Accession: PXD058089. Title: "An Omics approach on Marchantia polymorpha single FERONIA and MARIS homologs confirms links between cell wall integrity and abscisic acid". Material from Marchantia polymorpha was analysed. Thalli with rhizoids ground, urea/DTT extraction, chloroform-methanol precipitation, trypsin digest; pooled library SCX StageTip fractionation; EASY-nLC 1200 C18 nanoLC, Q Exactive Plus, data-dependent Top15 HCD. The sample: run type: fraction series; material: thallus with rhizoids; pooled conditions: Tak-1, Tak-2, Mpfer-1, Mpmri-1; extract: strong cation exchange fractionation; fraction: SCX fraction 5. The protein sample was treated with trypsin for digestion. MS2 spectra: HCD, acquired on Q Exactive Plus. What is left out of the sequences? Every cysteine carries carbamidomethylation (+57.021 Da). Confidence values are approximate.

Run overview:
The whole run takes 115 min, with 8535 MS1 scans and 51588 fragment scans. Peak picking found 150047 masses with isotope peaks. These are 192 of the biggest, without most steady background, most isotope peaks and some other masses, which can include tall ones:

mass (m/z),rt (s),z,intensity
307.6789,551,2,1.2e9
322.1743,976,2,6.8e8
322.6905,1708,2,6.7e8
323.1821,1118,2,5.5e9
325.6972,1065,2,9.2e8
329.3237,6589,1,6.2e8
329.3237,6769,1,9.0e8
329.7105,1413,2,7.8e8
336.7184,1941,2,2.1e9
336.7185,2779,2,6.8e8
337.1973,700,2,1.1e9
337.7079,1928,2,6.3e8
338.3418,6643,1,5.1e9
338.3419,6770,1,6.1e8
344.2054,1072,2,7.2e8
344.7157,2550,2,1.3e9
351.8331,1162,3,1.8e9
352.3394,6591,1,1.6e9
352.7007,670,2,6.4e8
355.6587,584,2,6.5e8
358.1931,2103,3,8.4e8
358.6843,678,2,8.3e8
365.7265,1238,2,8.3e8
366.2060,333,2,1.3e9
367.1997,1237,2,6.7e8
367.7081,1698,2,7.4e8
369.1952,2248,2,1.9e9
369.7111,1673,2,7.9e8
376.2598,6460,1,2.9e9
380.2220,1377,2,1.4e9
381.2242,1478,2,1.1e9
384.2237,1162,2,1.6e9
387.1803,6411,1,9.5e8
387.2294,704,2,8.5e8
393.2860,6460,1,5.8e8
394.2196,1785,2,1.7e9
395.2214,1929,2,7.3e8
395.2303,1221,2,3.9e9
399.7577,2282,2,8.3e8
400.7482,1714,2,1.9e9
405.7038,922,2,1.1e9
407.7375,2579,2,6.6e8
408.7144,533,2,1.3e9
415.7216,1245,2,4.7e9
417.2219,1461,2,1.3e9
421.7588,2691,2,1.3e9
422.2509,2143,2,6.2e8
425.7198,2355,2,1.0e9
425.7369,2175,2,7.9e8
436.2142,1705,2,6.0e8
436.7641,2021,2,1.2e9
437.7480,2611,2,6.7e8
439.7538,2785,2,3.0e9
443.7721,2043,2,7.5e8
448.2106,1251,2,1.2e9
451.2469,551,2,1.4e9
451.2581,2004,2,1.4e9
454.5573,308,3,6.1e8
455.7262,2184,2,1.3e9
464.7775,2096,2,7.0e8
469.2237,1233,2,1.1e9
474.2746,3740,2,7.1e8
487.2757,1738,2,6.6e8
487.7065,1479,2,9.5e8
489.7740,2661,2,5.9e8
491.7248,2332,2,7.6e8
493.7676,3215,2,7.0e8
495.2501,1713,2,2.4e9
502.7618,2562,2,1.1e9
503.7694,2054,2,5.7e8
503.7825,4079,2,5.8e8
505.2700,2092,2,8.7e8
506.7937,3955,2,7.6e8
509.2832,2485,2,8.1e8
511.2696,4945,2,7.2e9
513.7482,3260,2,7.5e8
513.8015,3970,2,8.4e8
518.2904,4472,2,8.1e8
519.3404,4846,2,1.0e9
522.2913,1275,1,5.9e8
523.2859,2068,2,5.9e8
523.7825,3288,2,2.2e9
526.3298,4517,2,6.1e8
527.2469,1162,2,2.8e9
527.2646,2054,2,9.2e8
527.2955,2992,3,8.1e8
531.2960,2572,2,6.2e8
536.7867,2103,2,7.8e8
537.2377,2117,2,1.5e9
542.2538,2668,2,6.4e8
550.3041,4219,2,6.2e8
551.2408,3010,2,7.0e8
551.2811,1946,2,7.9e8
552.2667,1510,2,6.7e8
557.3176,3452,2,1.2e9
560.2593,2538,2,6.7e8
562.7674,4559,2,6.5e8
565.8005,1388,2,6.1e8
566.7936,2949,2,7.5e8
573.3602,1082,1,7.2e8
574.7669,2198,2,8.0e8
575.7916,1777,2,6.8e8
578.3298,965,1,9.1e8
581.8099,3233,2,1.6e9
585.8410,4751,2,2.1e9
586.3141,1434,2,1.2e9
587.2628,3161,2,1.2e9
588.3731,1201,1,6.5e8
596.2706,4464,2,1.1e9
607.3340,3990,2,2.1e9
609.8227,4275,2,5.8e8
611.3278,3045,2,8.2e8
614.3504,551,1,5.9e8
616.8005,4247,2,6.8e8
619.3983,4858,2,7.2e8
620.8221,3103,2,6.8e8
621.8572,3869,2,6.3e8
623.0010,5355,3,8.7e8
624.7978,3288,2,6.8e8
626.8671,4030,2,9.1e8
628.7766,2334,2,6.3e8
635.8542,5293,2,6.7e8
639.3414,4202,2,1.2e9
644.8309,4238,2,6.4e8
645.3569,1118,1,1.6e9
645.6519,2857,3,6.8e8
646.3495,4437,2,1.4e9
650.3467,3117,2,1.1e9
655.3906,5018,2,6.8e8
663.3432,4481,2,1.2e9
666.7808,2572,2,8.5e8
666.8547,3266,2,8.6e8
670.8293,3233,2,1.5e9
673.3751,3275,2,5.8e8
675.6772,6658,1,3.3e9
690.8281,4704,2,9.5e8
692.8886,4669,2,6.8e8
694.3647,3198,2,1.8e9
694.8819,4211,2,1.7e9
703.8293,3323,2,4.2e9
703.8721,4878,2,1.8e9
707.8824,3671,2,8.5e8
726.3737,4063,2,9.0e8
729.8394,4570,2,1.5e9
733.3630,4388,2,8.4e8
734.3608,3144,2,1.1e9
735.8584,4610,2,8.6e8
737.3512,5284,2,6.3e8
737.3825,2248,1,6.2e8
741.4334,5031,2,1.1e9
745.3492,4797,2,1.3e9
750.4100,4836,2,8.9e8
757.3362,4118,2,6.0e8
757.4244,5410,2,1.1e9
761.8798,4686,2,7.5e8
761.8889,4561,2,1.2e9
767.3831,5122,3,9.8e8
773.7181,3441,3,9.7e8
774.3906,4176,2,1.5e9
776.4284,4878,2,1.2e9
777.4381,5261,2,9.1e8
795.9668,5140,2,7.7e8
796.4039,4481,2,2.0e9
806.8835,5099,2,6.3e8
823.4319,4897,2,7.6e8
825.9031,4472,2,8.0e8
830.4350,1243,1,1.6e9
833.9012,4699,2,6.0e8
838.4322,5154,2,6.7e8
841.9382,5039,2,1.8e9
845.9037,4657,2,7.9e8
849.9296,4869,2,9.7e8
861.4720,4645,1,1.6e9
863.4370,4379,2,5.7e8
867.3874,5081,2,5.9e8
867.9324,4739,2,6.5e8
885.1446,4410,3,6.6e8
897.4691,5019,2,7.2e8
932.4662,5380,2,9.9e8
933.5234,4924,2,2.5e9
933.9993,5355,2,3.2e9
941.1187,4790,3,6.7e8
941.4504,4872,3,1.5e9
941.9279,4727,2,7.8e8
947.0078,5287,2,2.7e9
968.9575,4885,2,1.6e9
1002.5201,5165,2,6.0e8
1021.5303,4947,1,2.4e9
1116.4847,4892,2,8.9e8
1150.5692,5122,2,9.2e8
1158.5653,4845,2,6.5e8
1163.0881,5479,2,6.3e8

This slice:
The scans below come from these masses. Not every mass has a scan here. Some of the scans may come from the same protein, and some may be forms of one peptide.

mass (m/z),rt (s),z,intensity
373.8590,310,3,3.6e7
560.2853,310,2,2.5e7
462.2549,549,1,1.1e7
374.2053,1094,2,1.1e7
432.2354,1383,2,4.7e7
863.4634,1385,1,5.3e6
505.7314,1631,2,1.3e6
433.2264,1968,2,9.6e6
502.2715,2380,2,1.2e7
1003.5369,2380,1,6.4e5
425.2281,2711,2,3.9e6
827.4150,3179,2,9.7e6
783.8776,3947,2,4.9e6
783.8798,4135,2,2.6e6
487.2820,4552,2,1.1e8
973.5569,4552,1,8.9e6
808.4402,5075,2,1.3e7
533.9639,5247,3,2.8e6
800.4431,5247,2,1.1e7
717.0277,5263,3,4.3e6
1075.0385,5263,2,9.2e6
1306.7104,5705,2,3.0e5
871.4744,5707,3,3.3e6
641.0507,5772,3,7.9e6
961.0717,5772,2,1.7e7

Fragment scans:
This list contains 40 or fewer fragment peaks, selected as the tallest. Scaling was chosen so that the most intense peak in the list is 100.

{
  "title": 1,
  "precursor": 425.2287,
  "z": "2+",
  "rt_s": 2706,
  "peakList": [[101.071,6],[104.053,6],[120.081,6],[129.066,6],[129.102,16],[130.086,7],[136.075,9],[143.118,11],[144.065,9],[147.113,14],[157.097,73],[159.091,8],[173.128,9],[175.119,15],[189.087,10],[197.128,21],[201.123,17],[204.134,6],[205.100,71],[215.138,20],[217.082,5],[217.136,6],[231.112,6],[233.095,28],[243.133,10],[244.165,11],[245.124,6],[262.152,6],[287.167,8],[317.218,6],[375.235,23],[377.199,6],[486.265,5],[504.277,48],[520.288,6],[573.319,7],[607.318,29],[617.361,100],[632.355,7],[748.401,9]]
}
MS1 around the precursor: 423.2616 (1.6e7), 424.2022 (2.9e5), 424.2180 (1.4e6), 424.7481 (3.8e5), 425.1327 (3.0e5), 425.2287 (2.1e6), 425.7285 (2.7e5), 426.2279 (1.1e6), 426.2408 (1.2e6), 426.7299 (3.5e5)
Sequences that fit:
* TMIELSR | fairly high
* TMLELSR | very low
The sequence fits with Ile and with Leu.
Source protein: T-complex protein 1 subunit gamma (Mp_7g14360, A0AAF6BZI4)
Marked peaks for the first candidate: {"617.361": "y5", "205.100": "a2", "504.277": "y4", "233.095": "b2", "375.235": "y3", "215.138": "int(IE-28)", "201.123": "int(LS)", "175.119": "y1", "243.133": "int(IE)", "748.401": "y6", "173.128": "int(LS-28)", "104.053": "immonium M", "245.124": "y2-17", "262.152": "y2", "486.265": "y4-18"}

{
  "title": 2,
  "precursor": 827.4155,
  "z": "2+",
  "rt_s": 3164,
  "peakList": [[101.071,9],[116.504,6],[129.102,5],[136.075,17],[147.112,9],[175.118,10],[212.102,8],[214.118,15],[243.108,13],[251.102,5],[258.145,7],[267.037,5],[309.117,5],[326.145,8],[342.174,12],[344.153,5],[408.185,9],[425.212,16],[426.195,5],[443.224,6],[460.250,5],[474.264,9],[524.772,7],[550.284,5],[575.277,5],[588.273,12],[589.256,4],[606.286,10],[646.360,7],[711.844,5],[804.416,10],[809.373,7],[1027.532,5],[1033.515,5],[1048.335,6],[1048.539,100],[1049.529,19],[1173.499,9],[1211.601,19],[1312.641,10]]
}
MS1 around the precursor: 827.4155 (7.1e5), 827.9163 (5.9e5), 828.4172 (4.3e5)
Sequences that fit:
* VNQTYPFSATAQAQK | high
Source protein: Probable quinone oxidoreductase (AXG93_291s1070, A0A176VJ64)
Marked peaks: {"1048.539": "y10", "1211.601": "y11", "136.075": "immonium Y", "425.212": "b4-18", "214.118": "b2", "243.108": "int(NQ)", "588.273": "b5-18", "342.174": "b3", "1312.641": "y12", "606.286": "b5", "804.416": "y8", "474.264": "y4", "147.112": "y1", "101.071": "immonium Q", "326.145": "int(NQT-18)", "524.772": "y10^2+", "258.145": "y2-17", "443.224": "b4", "426.195": "b4-17", "344.153": "int(NQT)", "575.277": "int(PFSATA)", "711.844": "y13-18^2+", "129.102": "y1-18", "589.256": "b5-17"}

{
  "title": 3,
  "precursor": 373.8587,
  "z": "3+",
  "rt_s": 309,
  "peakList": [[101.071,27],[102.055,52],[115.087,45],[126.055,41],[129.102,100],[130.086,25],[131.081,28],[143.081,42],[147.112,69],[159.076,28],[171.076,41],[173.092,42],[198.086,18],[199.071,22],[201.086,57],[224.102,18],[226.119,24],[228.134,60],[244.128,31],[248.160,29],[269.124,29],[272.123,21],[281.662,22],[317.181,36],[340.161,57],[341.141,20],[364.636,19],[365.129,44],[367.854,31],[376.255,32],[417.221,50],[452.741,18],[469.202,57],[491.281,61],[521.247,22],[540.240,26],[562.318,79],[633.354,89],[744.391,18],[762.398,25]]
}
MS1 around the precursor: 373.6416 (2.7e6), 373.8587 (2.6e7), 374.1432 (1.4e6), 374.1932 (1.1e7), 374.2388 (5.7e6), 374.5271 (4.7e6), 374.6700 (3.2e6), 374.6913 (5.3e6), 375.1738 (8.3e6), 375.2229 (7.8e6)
Sequences that fit:
* QSAAEAADKTK | high
Source protein: Uncharacterized protein (AXG93_4698s1090, A0A176VHP3)
Marked peaks: {"129.102": "y1-18", "633.354": "y6", "562.318": "y5", "147.112": "y1", "491.281": "y4", "340.161": "b4-18", "469.202": "b5-18", "201.086": "int(AE)", "102.055": "immonium E", "417.221": "y8^2+", "115.087": "int(AA-28)", "173.092": "int(AE-28)", "143.081": "int(AA)", "317.181": "y6^2+", "376.255": "y3", "367.854": "parent-18^3+", "244.128": "int(DK)", "248.160": "y2", "269.124": "b3-18", "159.076": "int(SA)", "131.081": "int(SA-28)", "101.071": "a1", "540.240": "b6-18", "130.086": "y1-17", "762.398": "y7", "199.071": "b2-17", "281.662": "y5^2+", "272.123": "int(AAE)", "341.141": "b4-17", "198.086": "b2-18", "744.391": "y7-18", "452.741": "y9^2+"}

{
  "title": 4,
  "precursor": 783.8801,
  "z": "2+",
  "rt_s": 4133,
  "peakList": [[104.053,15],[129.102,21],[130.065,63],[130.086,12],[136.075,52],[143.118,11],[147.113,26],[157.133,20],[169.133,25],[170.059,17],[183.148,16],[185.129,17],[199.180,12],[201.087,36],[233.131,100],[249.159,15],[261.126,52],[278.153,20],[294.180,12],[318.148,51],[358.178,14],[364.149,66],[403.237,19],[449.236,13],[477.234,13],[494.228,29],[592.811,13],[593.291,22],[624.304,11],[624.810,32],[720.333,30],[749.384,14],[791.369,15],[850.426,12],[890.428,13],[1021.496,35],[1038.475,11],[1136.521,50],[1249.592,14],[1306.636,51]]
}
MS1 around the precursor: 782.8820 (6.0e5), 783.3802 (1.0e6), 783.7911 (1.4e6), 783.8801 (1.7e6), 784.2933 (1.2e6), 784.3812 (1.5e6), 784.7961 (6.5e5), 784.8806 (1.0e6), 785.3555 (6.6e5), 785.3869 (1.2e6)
Sequences that fit:
* M(+15.99)IGIDGNTGVVTDMK | high
Source protein: T-complex protein 1 subunit gamma (Mp_7g14360, A0AAF6BZI4)
Marked peaks: {"233.131": "a2", "261.126": "b2", "318.148": "b3", "1306.636": "y13", "1136.521": "y11", "1021.496": "y10", "494.228": "y4", "147.113": "y1", "593.291": "y5", "129.102": "y1-18", "278.153": "y2", "104.053": "immonium M", "749.384": "y7", "1249.592": "y12", "130.086": "y1-17", "850.426": "y8"}

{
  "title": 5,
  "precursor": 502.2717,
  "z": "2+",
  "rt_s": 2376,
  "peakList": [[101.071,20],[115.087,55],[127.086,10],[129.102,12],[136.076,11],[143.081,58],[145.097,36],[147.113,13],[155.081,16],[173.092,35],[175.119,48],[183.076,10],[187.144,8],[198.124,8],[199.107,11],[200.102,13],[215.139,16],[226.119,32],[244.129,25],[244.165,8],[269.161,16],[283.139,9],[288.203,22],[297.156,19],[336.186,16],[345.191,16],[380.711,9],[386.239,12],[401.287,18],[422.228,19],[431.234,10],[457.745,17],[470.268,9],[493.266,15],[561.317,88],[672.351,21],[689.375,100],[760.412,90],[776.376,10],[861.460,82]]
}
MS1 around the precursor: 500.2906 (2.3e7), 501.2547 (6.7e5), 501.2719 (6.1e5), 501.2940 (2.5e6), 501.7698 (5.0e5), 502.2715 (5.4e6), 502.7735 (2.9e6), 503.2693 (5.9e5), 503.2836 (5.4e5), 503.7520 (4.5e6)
Sequences that fit:
* AATAQCLLR | high
Source protein: Probable quinone oxidoreductase (AXG93_291s1070, A0A176VJ64)
Marked peaks: {"689.375": "y5", "760.412": "y6", "561.317": "y4", "861.460": "y7", "143.081": "b2", "115.087": "a2", "175.119": "y1", "145.097": "int(AT-28)", "173.092": "int(AT)", "226.119": "b3-18", "244.129": "b3", "288.203": "y2", "672.351": "y5-17", "101.071": "immonium Q", "422.228": "y7-18^2+", "297.156": "b4-18", "401.287": "y3", "457.745": "y8-18^2+", "345.191": "y5^2+", "155.081": "int(AT-18)", "493.266": "parent-18^2+", "200.102": "int(AQ)", "431.234": "y7^2+", "380.711": "y6^2+"}

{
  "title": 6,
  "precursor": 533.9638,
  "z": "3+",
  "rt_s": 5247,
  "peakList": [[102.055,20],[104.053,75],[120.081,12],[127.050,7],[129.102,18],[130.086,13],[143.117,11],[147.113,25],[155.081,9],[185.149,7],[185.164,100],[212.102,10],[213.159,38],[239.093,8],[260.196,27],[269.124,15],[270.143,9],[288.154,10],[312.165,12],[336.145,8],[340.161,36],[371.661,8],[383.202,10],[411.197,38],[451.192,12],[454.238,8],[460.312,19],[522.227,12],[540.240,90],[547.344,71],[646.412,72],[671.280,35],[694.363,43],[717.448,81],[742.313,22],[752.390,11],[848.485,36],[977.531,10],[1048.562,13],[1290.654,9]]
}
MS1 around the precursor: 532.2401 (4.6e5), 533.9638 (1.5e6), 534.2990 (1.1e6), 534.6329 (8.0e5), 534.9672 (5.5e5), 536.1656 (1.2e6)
Sequences that fit:
* LVPGGGAAEMAVSSILK | high
Source protein: T-complex protein 1 subunit gamma (Mp_7g14360, A0AAF6BZI4)
Marked peaks: {"185.164": "a2", "717.448": "y7", "104.053": "immonium M", "646.412": "y6", "547.344": "y5", "694.363": "y15^2+", "411.197": "int(PGGGAA)", "213.159": "b2", "848.485": "y8", "340.161": "int(PGGGA)", "260.196": "y2", "147.113": "y1", "102.055": "immonium E", "460.312": "y4", "129.102": "y1-18", "269.124": "int(PGGG)", "130.086": "y1-17", "1048.562": "y10", "752.390": "b9", "288.154": "int(SSI)", "977.531": "y9", "212.102": "int(PGG)", "270.143": "int(SSI-18)", "155.081": "int(PG)"}

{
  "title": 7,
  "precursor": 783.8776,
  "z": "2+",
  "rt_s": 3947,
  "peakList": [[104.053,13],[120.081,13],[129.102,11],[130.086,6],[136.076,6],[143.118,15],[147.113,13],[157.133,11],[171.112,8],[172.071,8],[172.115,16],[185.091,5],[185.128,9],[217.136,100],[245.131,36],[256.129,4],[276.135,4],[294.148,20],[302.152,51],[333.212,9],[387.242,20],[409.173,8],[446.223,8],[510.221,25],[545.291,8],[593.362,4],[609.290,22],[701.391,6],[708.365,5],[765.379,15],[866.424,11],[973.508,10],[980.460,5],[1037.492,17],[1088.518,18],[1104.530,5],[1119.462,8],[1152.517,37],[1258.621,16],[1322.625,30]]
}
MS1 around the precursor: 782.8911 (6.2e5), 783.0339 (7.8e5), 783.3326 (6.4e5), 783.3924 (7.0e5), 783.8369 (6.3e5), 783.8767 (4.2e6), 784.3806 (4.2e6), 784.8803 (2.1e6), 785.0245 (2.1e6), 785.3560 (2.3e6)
Sequences that fit:
* MIGIDGNTGVVTDM(+15.99)K | high
Source protein: T-complex protein 1 subunit gamma (Mp_7g14360, A0AAF6BZI4)
Marked peaks: {"217.136": "a2", "302.152": "b3", "1152.517": "y11", "245.131": "b2", "1322.625": "y13", "510.221": "y4", "609.290": "y5", "294.148": "y2", "1088.518": "y11-64", "1037.492": "y10", "1258.621": "y13-64", "143.118": "int(IG-28)", "765.379": "y7", "104.053": "immonium M", "147.113": "y1", "129.102": "y1-18", "866.424": "y8", "171.112": "int(IG)", "446.223": "y4-64", "409.173": "y3", "172.071": "int(GN)", "545.291": "y5-64", "130.086": "y1-17", "276.135": "y2-18"}

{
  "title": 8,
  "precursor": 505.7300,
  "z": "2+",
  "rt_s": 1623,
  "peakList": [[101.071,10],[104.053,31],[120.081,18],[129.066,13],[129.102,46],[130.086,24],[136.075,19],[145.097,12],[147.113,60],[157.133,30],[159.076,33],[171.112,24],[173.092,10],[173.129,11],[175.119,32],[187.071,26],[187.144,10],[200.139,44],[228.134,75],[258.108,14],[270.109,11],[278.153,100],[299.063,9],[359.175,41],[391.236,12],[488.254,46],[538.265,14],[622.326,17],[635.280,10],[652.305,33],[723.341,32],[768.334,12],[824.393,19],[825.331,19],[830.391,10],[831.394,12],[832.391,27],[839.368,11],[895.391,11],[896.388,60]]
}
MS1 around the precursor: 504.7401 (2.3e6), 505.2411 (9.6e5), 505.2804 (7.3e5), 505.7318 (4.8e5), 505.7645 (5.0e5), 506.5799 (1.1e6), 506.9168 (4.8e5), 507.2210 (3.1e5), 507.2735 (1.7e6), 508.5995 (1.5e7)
Sequences that fit:
* DATANTFDR | high
Source protein: Uncharacterized protein (AXG93_4698s1090, A0A176VHP3)
Marked peaks: {"159.076": "a2", "652.305": "y5", "175.119": "y1", "723.341": "y6", "187.071": "b2", "824.393": "y7", "120.081": "immonium F", "538.265": "y4", "270.109": "b3-18", "635.280": "y5-17"}

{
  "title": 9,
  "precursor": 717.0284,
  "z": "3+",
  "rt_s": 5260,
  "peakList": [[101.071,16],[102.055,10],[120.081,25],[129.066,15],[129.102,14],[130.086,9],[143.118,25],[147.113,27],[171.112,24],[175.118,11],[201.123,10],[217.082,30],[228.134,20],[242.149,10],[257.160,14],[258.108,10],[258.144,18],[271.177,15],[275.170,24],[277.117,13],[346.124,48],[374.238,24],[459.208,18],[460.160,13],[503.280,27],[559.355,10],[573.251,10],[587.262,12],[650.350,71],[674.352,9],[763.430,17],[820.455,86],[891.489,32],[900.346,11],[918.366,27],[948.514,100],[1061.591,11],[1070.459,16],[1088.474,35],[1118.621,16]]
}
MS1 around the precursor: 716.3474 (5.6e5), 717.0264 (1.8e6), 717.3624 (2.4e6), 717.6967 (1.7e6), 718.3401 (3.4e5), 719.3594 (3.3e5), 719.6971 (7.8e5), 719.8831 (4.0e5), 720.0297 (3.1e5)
Sequences that fit:
* TDEIQESDIGLGAGLFEVQK | high
Source protein: T-complex protein 1 subunit gamma (Mp_7g14360, A0AAF6BZI4)
Marked peaks: {"948.514": "y9", "820.455": "y7", "650.350": "y5", "346.124": "b3", "1088.474": "b10", "891.489": "y8", "217.082": "b2", "503.280": "y4", "147.113": "y1", "918.366": "b8", "120.081": "immonium F", "143.118": "int(IG-28)", "275.170": "y2", "374.238": "y3", "171.112": "int(IG)", "228.134": "int(VQ)", "459.208": "b4", "258.144": "y2-17", "763.430": "y6", "1118.621": "y11", "101.071": "immonium Q", "1070.459": "b10-18", "129.066": "int(GA)", "129.102": "y1-18", "257.160": "y2-18", "277.117": "int(FE)", "587.262": "b5", "900.346": "b8-18", "1061.591": "y10", "102.055": "immonium E", "258.108": "int(QE)", "242.149": "int(IQ)", "130.086": "y1-17"}

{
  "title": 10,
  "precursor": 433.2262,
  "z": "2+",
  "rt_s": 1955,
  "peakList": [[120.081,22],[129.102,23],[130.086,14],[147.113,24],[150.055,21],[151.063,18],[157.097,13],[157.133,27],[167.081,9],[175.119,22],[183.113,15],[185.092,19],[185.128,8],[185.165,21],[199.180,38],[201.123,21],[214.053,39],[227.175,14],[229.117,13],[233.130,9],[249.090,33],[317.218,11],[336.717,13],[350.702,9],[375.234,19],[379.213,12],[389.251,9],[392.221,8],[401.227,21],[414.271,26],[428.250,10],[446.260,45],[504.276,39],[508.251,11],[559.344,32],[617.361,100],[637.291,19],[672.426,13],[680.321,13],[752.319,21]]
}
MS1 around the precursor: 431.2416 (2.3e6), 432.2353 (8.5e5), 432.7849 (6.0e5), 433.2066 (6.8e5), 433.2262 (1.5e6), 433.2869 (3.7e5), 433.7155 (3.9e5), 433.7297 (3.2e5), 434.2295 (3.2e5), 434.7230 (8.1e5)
Against scan 1, the neutral mass is about 16.00 Da heavier. Shared peaks include that scan's y1, y3, y4 and y5. Moved by the same mass: scan 1's b2 to 249.090.
Sequences that fit:
* TM(+15.99)IELSR | fairly high
* TM(+15.99)LELSR | very low
The sequence fits with Ile and with Leu.
Source protein: T-complex protein 1 subunit gamma (Mp_7g14360, A0AAF6BZI4)
Marked peaks for the first candidate: {"617.361": "y5", "504.276": "y4", "249.090": "b2", "175.119": "y1", "401.227": "parent-64^2+", "375.234": "y3", "185.092": "b2-64"}

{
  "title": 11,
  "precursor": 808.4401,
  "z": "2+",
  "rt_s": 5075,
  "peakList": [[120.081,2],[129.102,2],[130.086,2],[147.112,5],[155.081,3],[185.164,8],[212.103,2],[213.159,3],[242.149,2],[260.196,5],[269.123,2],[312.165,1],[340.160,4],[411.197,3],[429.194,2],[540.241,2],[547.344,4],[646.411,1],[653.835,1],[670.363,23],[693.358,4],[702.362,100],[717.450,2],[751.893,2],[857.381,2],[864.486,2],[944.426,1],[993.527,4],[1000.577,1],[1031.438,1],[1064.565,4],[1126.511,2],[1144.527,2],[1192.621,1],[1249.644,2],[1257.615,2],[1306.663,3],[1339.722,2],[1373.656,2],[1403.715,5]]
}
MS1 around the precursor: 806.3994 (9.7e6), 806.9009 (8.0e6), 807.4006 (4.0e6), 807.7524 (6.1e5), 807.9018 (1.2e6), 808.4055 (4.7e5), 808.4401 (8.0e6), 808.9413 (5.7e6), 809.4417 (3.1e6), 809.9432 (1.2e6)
Compared with scan 6, the neutral mass is about 16.00 Da heavier. Shared peaks include scan 6's b2, y1, y2, y5, y6 and y7. Shifted by that mass, divided by the ion's charge: that scan's y8 to 864.486, y9 to 993.527, y10 to 1064.565, y15^2+ to 702.362.
Sequences that fit:
* LVPGGGAAEM(+15.99)AVSSILK | high
Source protein: T-complex protein 1 subunit gamma (Mp_7g14360, A0AAF6BZI4)
Marked peaks: {"702.362": "y15^2+", "670.363": "y15-64^2+", "185.164": "a2", "147.112": "y1", "1403.715": "y15", "260.196": "y2", "1064.565": "y10", "340.160": "int(PGGGA)", "547.344": "y5", "993.527": "y9", "693.358": "y15-18^2+", "213.159": "b2", "1306.663": "y14", "411.197": "int(PGGGAA)", "155.081": "int(PG)", "129.102": "y1-18", "864.486": "y8", "1249.644": "y13", "269.123": "int(PGGG)", "1339.722": "y15-64", "212.103": "int(PGG)", "717.450": "y7", "751.893": "y16^2+", "130.086": "y1-17", "646.411": "y6", "1192.621": "y12", "653.835": "y14^2+"}

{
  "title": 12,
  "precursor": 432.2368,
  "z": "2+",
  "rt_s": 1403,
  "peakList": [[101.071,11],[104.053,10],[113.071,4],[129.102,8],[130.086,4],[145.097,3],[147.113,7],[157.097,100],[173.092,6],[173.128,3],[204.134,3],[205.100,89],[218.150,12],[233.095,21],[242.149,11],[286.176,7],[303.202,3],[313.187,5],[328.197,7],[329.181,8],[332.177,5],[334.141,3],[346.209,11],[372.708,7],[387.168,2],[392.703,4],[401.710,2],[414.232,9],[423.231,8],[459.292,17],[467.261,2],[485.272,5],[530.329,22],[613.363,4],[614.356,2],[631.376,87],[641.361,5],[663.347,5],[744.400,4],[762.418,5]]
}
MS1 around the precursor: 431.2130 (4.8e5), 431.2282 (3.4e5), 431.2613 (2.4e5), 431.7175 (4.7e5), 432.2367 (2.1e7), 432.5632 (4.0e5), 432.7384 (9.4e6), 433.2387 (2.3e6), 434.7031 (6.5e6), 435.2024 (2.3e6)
Sequences that fit:
* TMTALQAK | high
Source protein: T-complex protein 1 subunit gamma (Mp_7g14360, A0AAF6BZI4)
Marked peaks: {"205.100": "a2", "631.376": "y6", "530.329": "y5", "233.095": "b2", "459.292": "y4", "218.150": "y2", "346.209": "y3", "101.071": "immonium Q", "242.149": "int(LQ)", "104.053": "immonium M", "414.232": "int(TALQ)", "423.231": "parent-18^2+", "129.102": "y1-18", "329.181": "y3-17", "328.197": "y3-18", "147.113": "y1", "372.708": "y7-18^2+", "286.176": "int(TAL)", "173.092": "int(TA)", "313.187": "int(ALQ)", "762.418": "y7", "130.086": "y1-17", "744.400": "y7-18", "613.363": "y6-18", "145.097": "int(TA-28)", "334.141": "b3", "614.356": "y6-17", "387.168": "b4-18"}

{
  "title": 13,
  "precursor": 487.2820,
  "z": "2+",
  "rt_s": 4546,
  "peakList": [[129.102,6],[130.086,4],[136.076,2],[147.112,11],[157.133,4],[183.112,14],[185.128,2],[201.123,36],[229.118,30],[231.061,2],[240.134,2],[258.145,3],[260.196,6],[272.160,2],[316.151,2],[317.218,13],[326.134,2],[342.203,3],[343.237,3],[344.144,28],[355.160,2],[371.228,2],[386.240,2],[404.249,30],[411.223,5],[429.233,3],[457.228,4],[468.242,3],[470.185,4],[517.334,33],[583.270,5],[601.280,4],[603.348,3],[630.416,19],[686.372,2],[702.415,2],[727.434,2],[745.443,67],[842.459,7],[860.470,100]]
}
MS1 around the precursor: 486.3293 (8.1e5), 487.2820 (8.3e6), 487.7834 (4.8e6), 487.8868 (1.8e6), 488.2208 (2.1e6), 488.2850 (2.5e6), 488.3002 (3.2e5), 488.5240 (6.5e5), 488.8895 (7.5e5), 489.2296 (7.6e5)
Sequences that fit:
* IDDILSGLK | high
Source protein: T-complex protein 1 subunit gamma (Mp_7g14360, A0AAF6BZI4)
Marked peaks: {"860.470": "y8", "745.443": "y7", "201.123": "a2", "517.334": "y5", "404.249": "y4", "229.118": "b2", "344.144": "b3", "630.416": "y6", "317.218": "y3", "147.112": "y1", "842.459": "y8-18", "129.102": "y1-18", "260.196": "y2", "457.228": "b4", "130.086": "y1-17", "429.233": "a4", "258.145": "int(LSG)", "342.203": "int(DIL)", "371.228": "int(ILSG)", "727.434": "y7-18", "316.151": "a3", "240.134": "int(LSG-18)", "386.240": "y4-18", "231.061": "int(DD)", "326.134": "b3-18"}

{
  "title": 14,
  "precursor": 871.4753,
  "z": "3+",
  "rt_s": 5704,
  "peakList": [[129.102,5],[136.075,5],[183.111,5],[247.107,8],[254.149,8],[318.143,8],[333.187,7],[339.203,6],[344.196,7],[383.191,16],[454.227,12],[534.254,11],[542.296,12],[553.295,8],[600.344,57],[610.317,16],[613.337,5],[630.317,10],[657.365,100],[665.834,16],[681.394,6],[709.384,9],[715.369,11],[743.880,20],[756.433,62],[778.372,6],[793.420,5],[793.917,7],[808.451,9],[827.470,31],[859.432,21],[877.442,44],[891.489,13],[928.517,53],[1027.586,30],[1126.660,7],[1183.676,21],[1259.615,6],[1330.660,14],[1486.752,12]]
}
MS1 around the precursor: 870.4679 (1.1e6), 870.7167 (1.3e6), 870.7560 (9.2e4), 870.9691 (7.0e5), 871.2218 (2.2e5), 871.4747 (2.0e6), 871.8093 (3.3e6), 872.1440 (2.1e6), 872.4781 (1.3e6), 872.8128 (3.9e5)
Sequences that fit:
* YTAPTPFVPGVEAVGVVTAVGPGLTGR | high
Source protein: Probable quinone oxidoreductase (AXG93_291s1070, A0A176VJ64)
Marked peaks: {"657.365": "y7", "756.433": "y8", "600.344": "y6", "928.517": "y10", "877.442": "b8", "827.470": "y9", "1027.586": "y11", "1183.676": "y13", "859.432": "b8-18", "383.191": "int(PGVE)", "1330.660": "b13", "454.227": "int(PGVEA)", "542.296": "int(PTPFV)", "1486.752": "b15", "534.254": "b5", "247.107": "b2-18", "254.149": "int(VPG)", "318.143": "b3-18", "553.295": "int(PGVEAV)", "333.187": "y3", "1126.660": "y12", "344.196": "int(PFV)", "1259.615": "b12", "778.372": "b7", "136.075": "immonium Y"}

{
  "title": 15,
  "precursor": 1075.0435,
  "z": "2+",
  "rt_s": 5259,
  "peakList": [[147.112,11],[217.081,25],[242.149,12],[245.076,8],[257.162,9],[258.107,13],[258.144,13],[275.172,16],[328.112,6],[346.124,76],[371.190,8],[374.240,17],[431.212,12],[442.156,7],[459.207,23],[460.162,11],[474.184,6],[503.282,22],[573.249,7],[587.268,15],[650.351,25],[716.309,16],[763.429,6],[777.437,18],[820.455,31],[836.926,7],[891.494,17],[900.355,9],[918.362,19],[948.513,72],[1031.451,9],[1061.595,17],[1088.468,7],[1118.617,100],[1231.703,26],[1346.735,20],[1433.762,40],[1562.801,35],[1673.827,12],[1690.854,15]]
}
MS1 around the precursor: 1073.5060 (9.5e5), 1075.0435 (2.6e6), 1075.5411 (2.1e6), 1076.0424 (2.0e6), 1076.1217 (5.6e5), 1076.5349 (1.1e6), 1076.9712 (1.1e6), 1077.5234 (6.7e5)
The same neutral mass as scan 9, in a different charge state and at about the same time. Recurring here: scan 9's y4, y5, y6, y7, y8, y9, y10 and y11.
Sequences that fit:
* TDEIQESDIGLGAGLFEVQK | fairly high
Source protein: T-complex protein 1 subunit gamma (Mp_7g14360, A0AAF6BZI4)
Marked peaks: {"1118.617": "y11", "346.124": "b3", "948.513": "y9", "1433.762": "y14", "1562.801": "y15", "820.455": "y7", "1231.703": "y12", "217.081": "b2", "650.351": "y5", "459.207": "b4", "503.282": "y4", "1346.735": "y13", "918.362": "b8", "1061.595": "y10", "374.240": "y3", "891.494": "y8", "716.309": "b6", "275.172": "y2", "587.268": "b5", "1690.854": "y16", "258.107": "int(QE)", "258.144": "y2-17", "431.212": "a4", "1673.827": "y16-17", "242.149": "int(IQ)", "147.112": "y1", "1031.451": "b9", "900.355": "b8-18", "257.162": "y2-18", "245.076": "int(DE)", "371.190": "int(EIQ)", "836.926": "y16-18^2+", "1088.468": "b10", "763.429": "y6", "328.112": "b3-18"}

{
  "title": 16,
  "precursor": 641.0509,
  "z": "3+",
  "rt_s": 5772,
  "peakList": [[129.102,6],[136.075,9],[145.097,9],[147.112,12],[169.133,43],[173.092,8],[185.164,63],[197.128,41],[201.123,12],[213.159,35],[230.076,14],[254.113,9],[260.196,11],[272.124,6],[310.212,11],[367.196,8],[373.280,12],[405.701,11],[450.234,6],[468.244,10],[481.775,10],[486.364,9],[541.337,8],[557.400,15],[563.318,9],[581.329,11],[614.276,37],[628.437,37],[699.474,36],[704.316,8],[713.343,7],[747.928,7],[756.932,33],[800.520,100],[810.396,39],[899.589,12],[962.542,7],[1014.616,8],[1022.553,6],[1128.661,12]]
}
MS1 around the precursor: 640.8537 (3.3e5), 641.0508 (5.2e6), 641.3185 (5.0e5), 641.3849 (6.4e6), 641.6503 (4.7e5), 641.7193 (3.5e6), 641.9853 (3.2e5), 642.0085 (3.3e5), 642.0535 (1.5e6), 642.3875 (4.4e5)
Sequences that fit:
* LVPVPSSINDVTAAALLLK | high
Source protein: Probable quinone oxidoreductase (AXG93_291s1070, A0A176VJ64)
Marked peaks: {"800.520": "y8", "185.164": "a2", "169.133": "int(VP-28)", "197.128": "int(VP)", "614.276": "int(PSSIND)", "628.437": "y6", "699.474": "y7", "213.159": "b2", "756.932": "y15^2+", "557.400": "y5", "230.076": "int(ND)", "373.280": "y3", "201.123": "int(SI)", "147.112": "y1", "899.589": "y9", "1128.661": "y11", "260.196": "y2", "581.329": "int(PVPSSI)", "310.212": "b3", "468.244": "int(PVPSS)", "145.097": "int(TA-28)", "486.364": "y4", "254.113": "int(PSS-18)", "173.092": "int(TA)", "1014.616": "y10", "747.928": "y15-18^2+", "272.124": "int(PSS)", "1022.553": "b10", "129.102": "y1-18"}

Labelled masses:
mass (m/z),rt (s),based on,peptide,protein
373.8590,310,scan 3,QSAAEAADKTK,Uncharacterized protein (A0A176VHP3)
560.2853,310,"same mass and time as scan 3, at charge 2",QSAAEAADKTK,Uncharacterized protein (A0A176VHP3)
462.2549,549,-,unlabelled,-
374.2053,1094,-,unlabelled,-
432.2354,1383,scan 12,TMTALQAK,T-complex protein 1 subunit gamma (A0AAF6BZI4)
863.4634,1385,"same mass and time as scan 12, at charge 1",TMTALQAK,T-complex protein 1 subunit gamma (A0AAF6BZI4)
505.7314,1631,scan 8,DATANTFDR,Uncharacterized protein (A0A176VHP3)
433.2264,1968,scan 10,TM(+15.99)IELSR,T-complex protein 1 subunit gamma (A0AAF6BZI4)
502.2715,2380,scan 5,AATAQCLLR,Probable quinone oxidoreductase (A0A176VJ64)
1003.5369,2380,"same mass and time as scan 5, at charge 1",AATAQCLLR,Probable quinone oxidoreductase (A0A176VJ64)
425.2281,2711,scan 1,TMIELSR,T-complex protein 1 subunit gamma (A0AAF6BZI4)
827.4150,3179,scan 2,VNQTYPFSATAQAQK,Probable quinone oxidoreductase (A0A176VJ64)
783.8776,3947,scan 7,MIGIDGNTGVVTDM(+15.99)K,T-complex protein 1 subunit gamma (A0AAF6BZI4)
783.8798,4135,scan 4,M(+15.99)IGIDGNTGVVTDMK,T-complex protein 1 subunit gamma (A0AAF6BZI4)
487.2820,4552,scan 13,IDDILSGLK,T-complex protein 1 subunit gamma (A0AAF6BZI4)
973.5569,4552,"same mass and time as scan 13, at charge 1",IDDILSGLK,T-complex protein 1 subunit gamma (A0AAF6BZI4)
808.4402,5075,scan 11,LVPGGGAAEM(+15.99)AVSSILK,T-complex protein 1 subunit gamma (A0AAF6BZI4)
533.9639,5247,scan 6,LVPGGGAAEMAVSSILK,T-complex protein 1 subunit gamma (A0AAF6BZI4)
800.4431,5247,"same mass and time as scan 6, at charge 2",LVPGGGAAEMAVSSILK,T-complex protein 1 subunit gamma (A0AAF6BZI4)
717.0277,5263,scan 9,TDEIQESDIGLGAGLFEVQK,T-complex protein 1 subunit gamma (A0AAF6BZI4)
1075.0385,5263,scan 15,TDEIQESDIGLGAGLFEVQK,T-complex protein 1 subunit gamma (A0AAF6BZI4)
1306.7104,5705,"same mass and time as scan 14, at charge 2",YTAPTPFVPGVEAVGVVTAVGPGLTGR,Probable quinone oxidoreductase (A0A176VJ64)
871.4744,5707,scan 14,YTAPTPFVPGVEAVGVVTAVGPGLTGR,Probable quinone oxidoreductase (A0A176VJ64)
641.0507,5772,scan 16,LVPVPSSINDVTAAALLLK,Probable quinone oxidoreductase (A0A176VJ64)
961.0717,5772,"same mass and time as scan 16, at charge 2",LVPVPSSINDVTAAALLLK,Probable quinone oxidoreductase (A0A176VJ64)

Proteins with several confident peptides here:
- Scans 1, 4, 6, 7, 9, 10, 11, 12, 13 and 15: 6 peptides of T-complex protein 1 subunit gamma (Mp_7g14360, A0AAF6BZI4). These scans cover residues 77-83, 335-354, 407-423, 462-469, 477-491 and 519-527 of its 556 residues.
- Scans 2, 5, 14 and 16: 4 peptides of Probable quinone oxidoreductase (AXG93_291s1070, A0A176VJ64). These scans cover residues 118-144, 170-197 and 359-373 of its 398 residues.
- Scans 3 and 8: 2 peptides of Uncharacterized protein (AXG93_4698s1090, A0A176VHP3). These scans cover residues 137-145 and 148-158 of its 319 residues.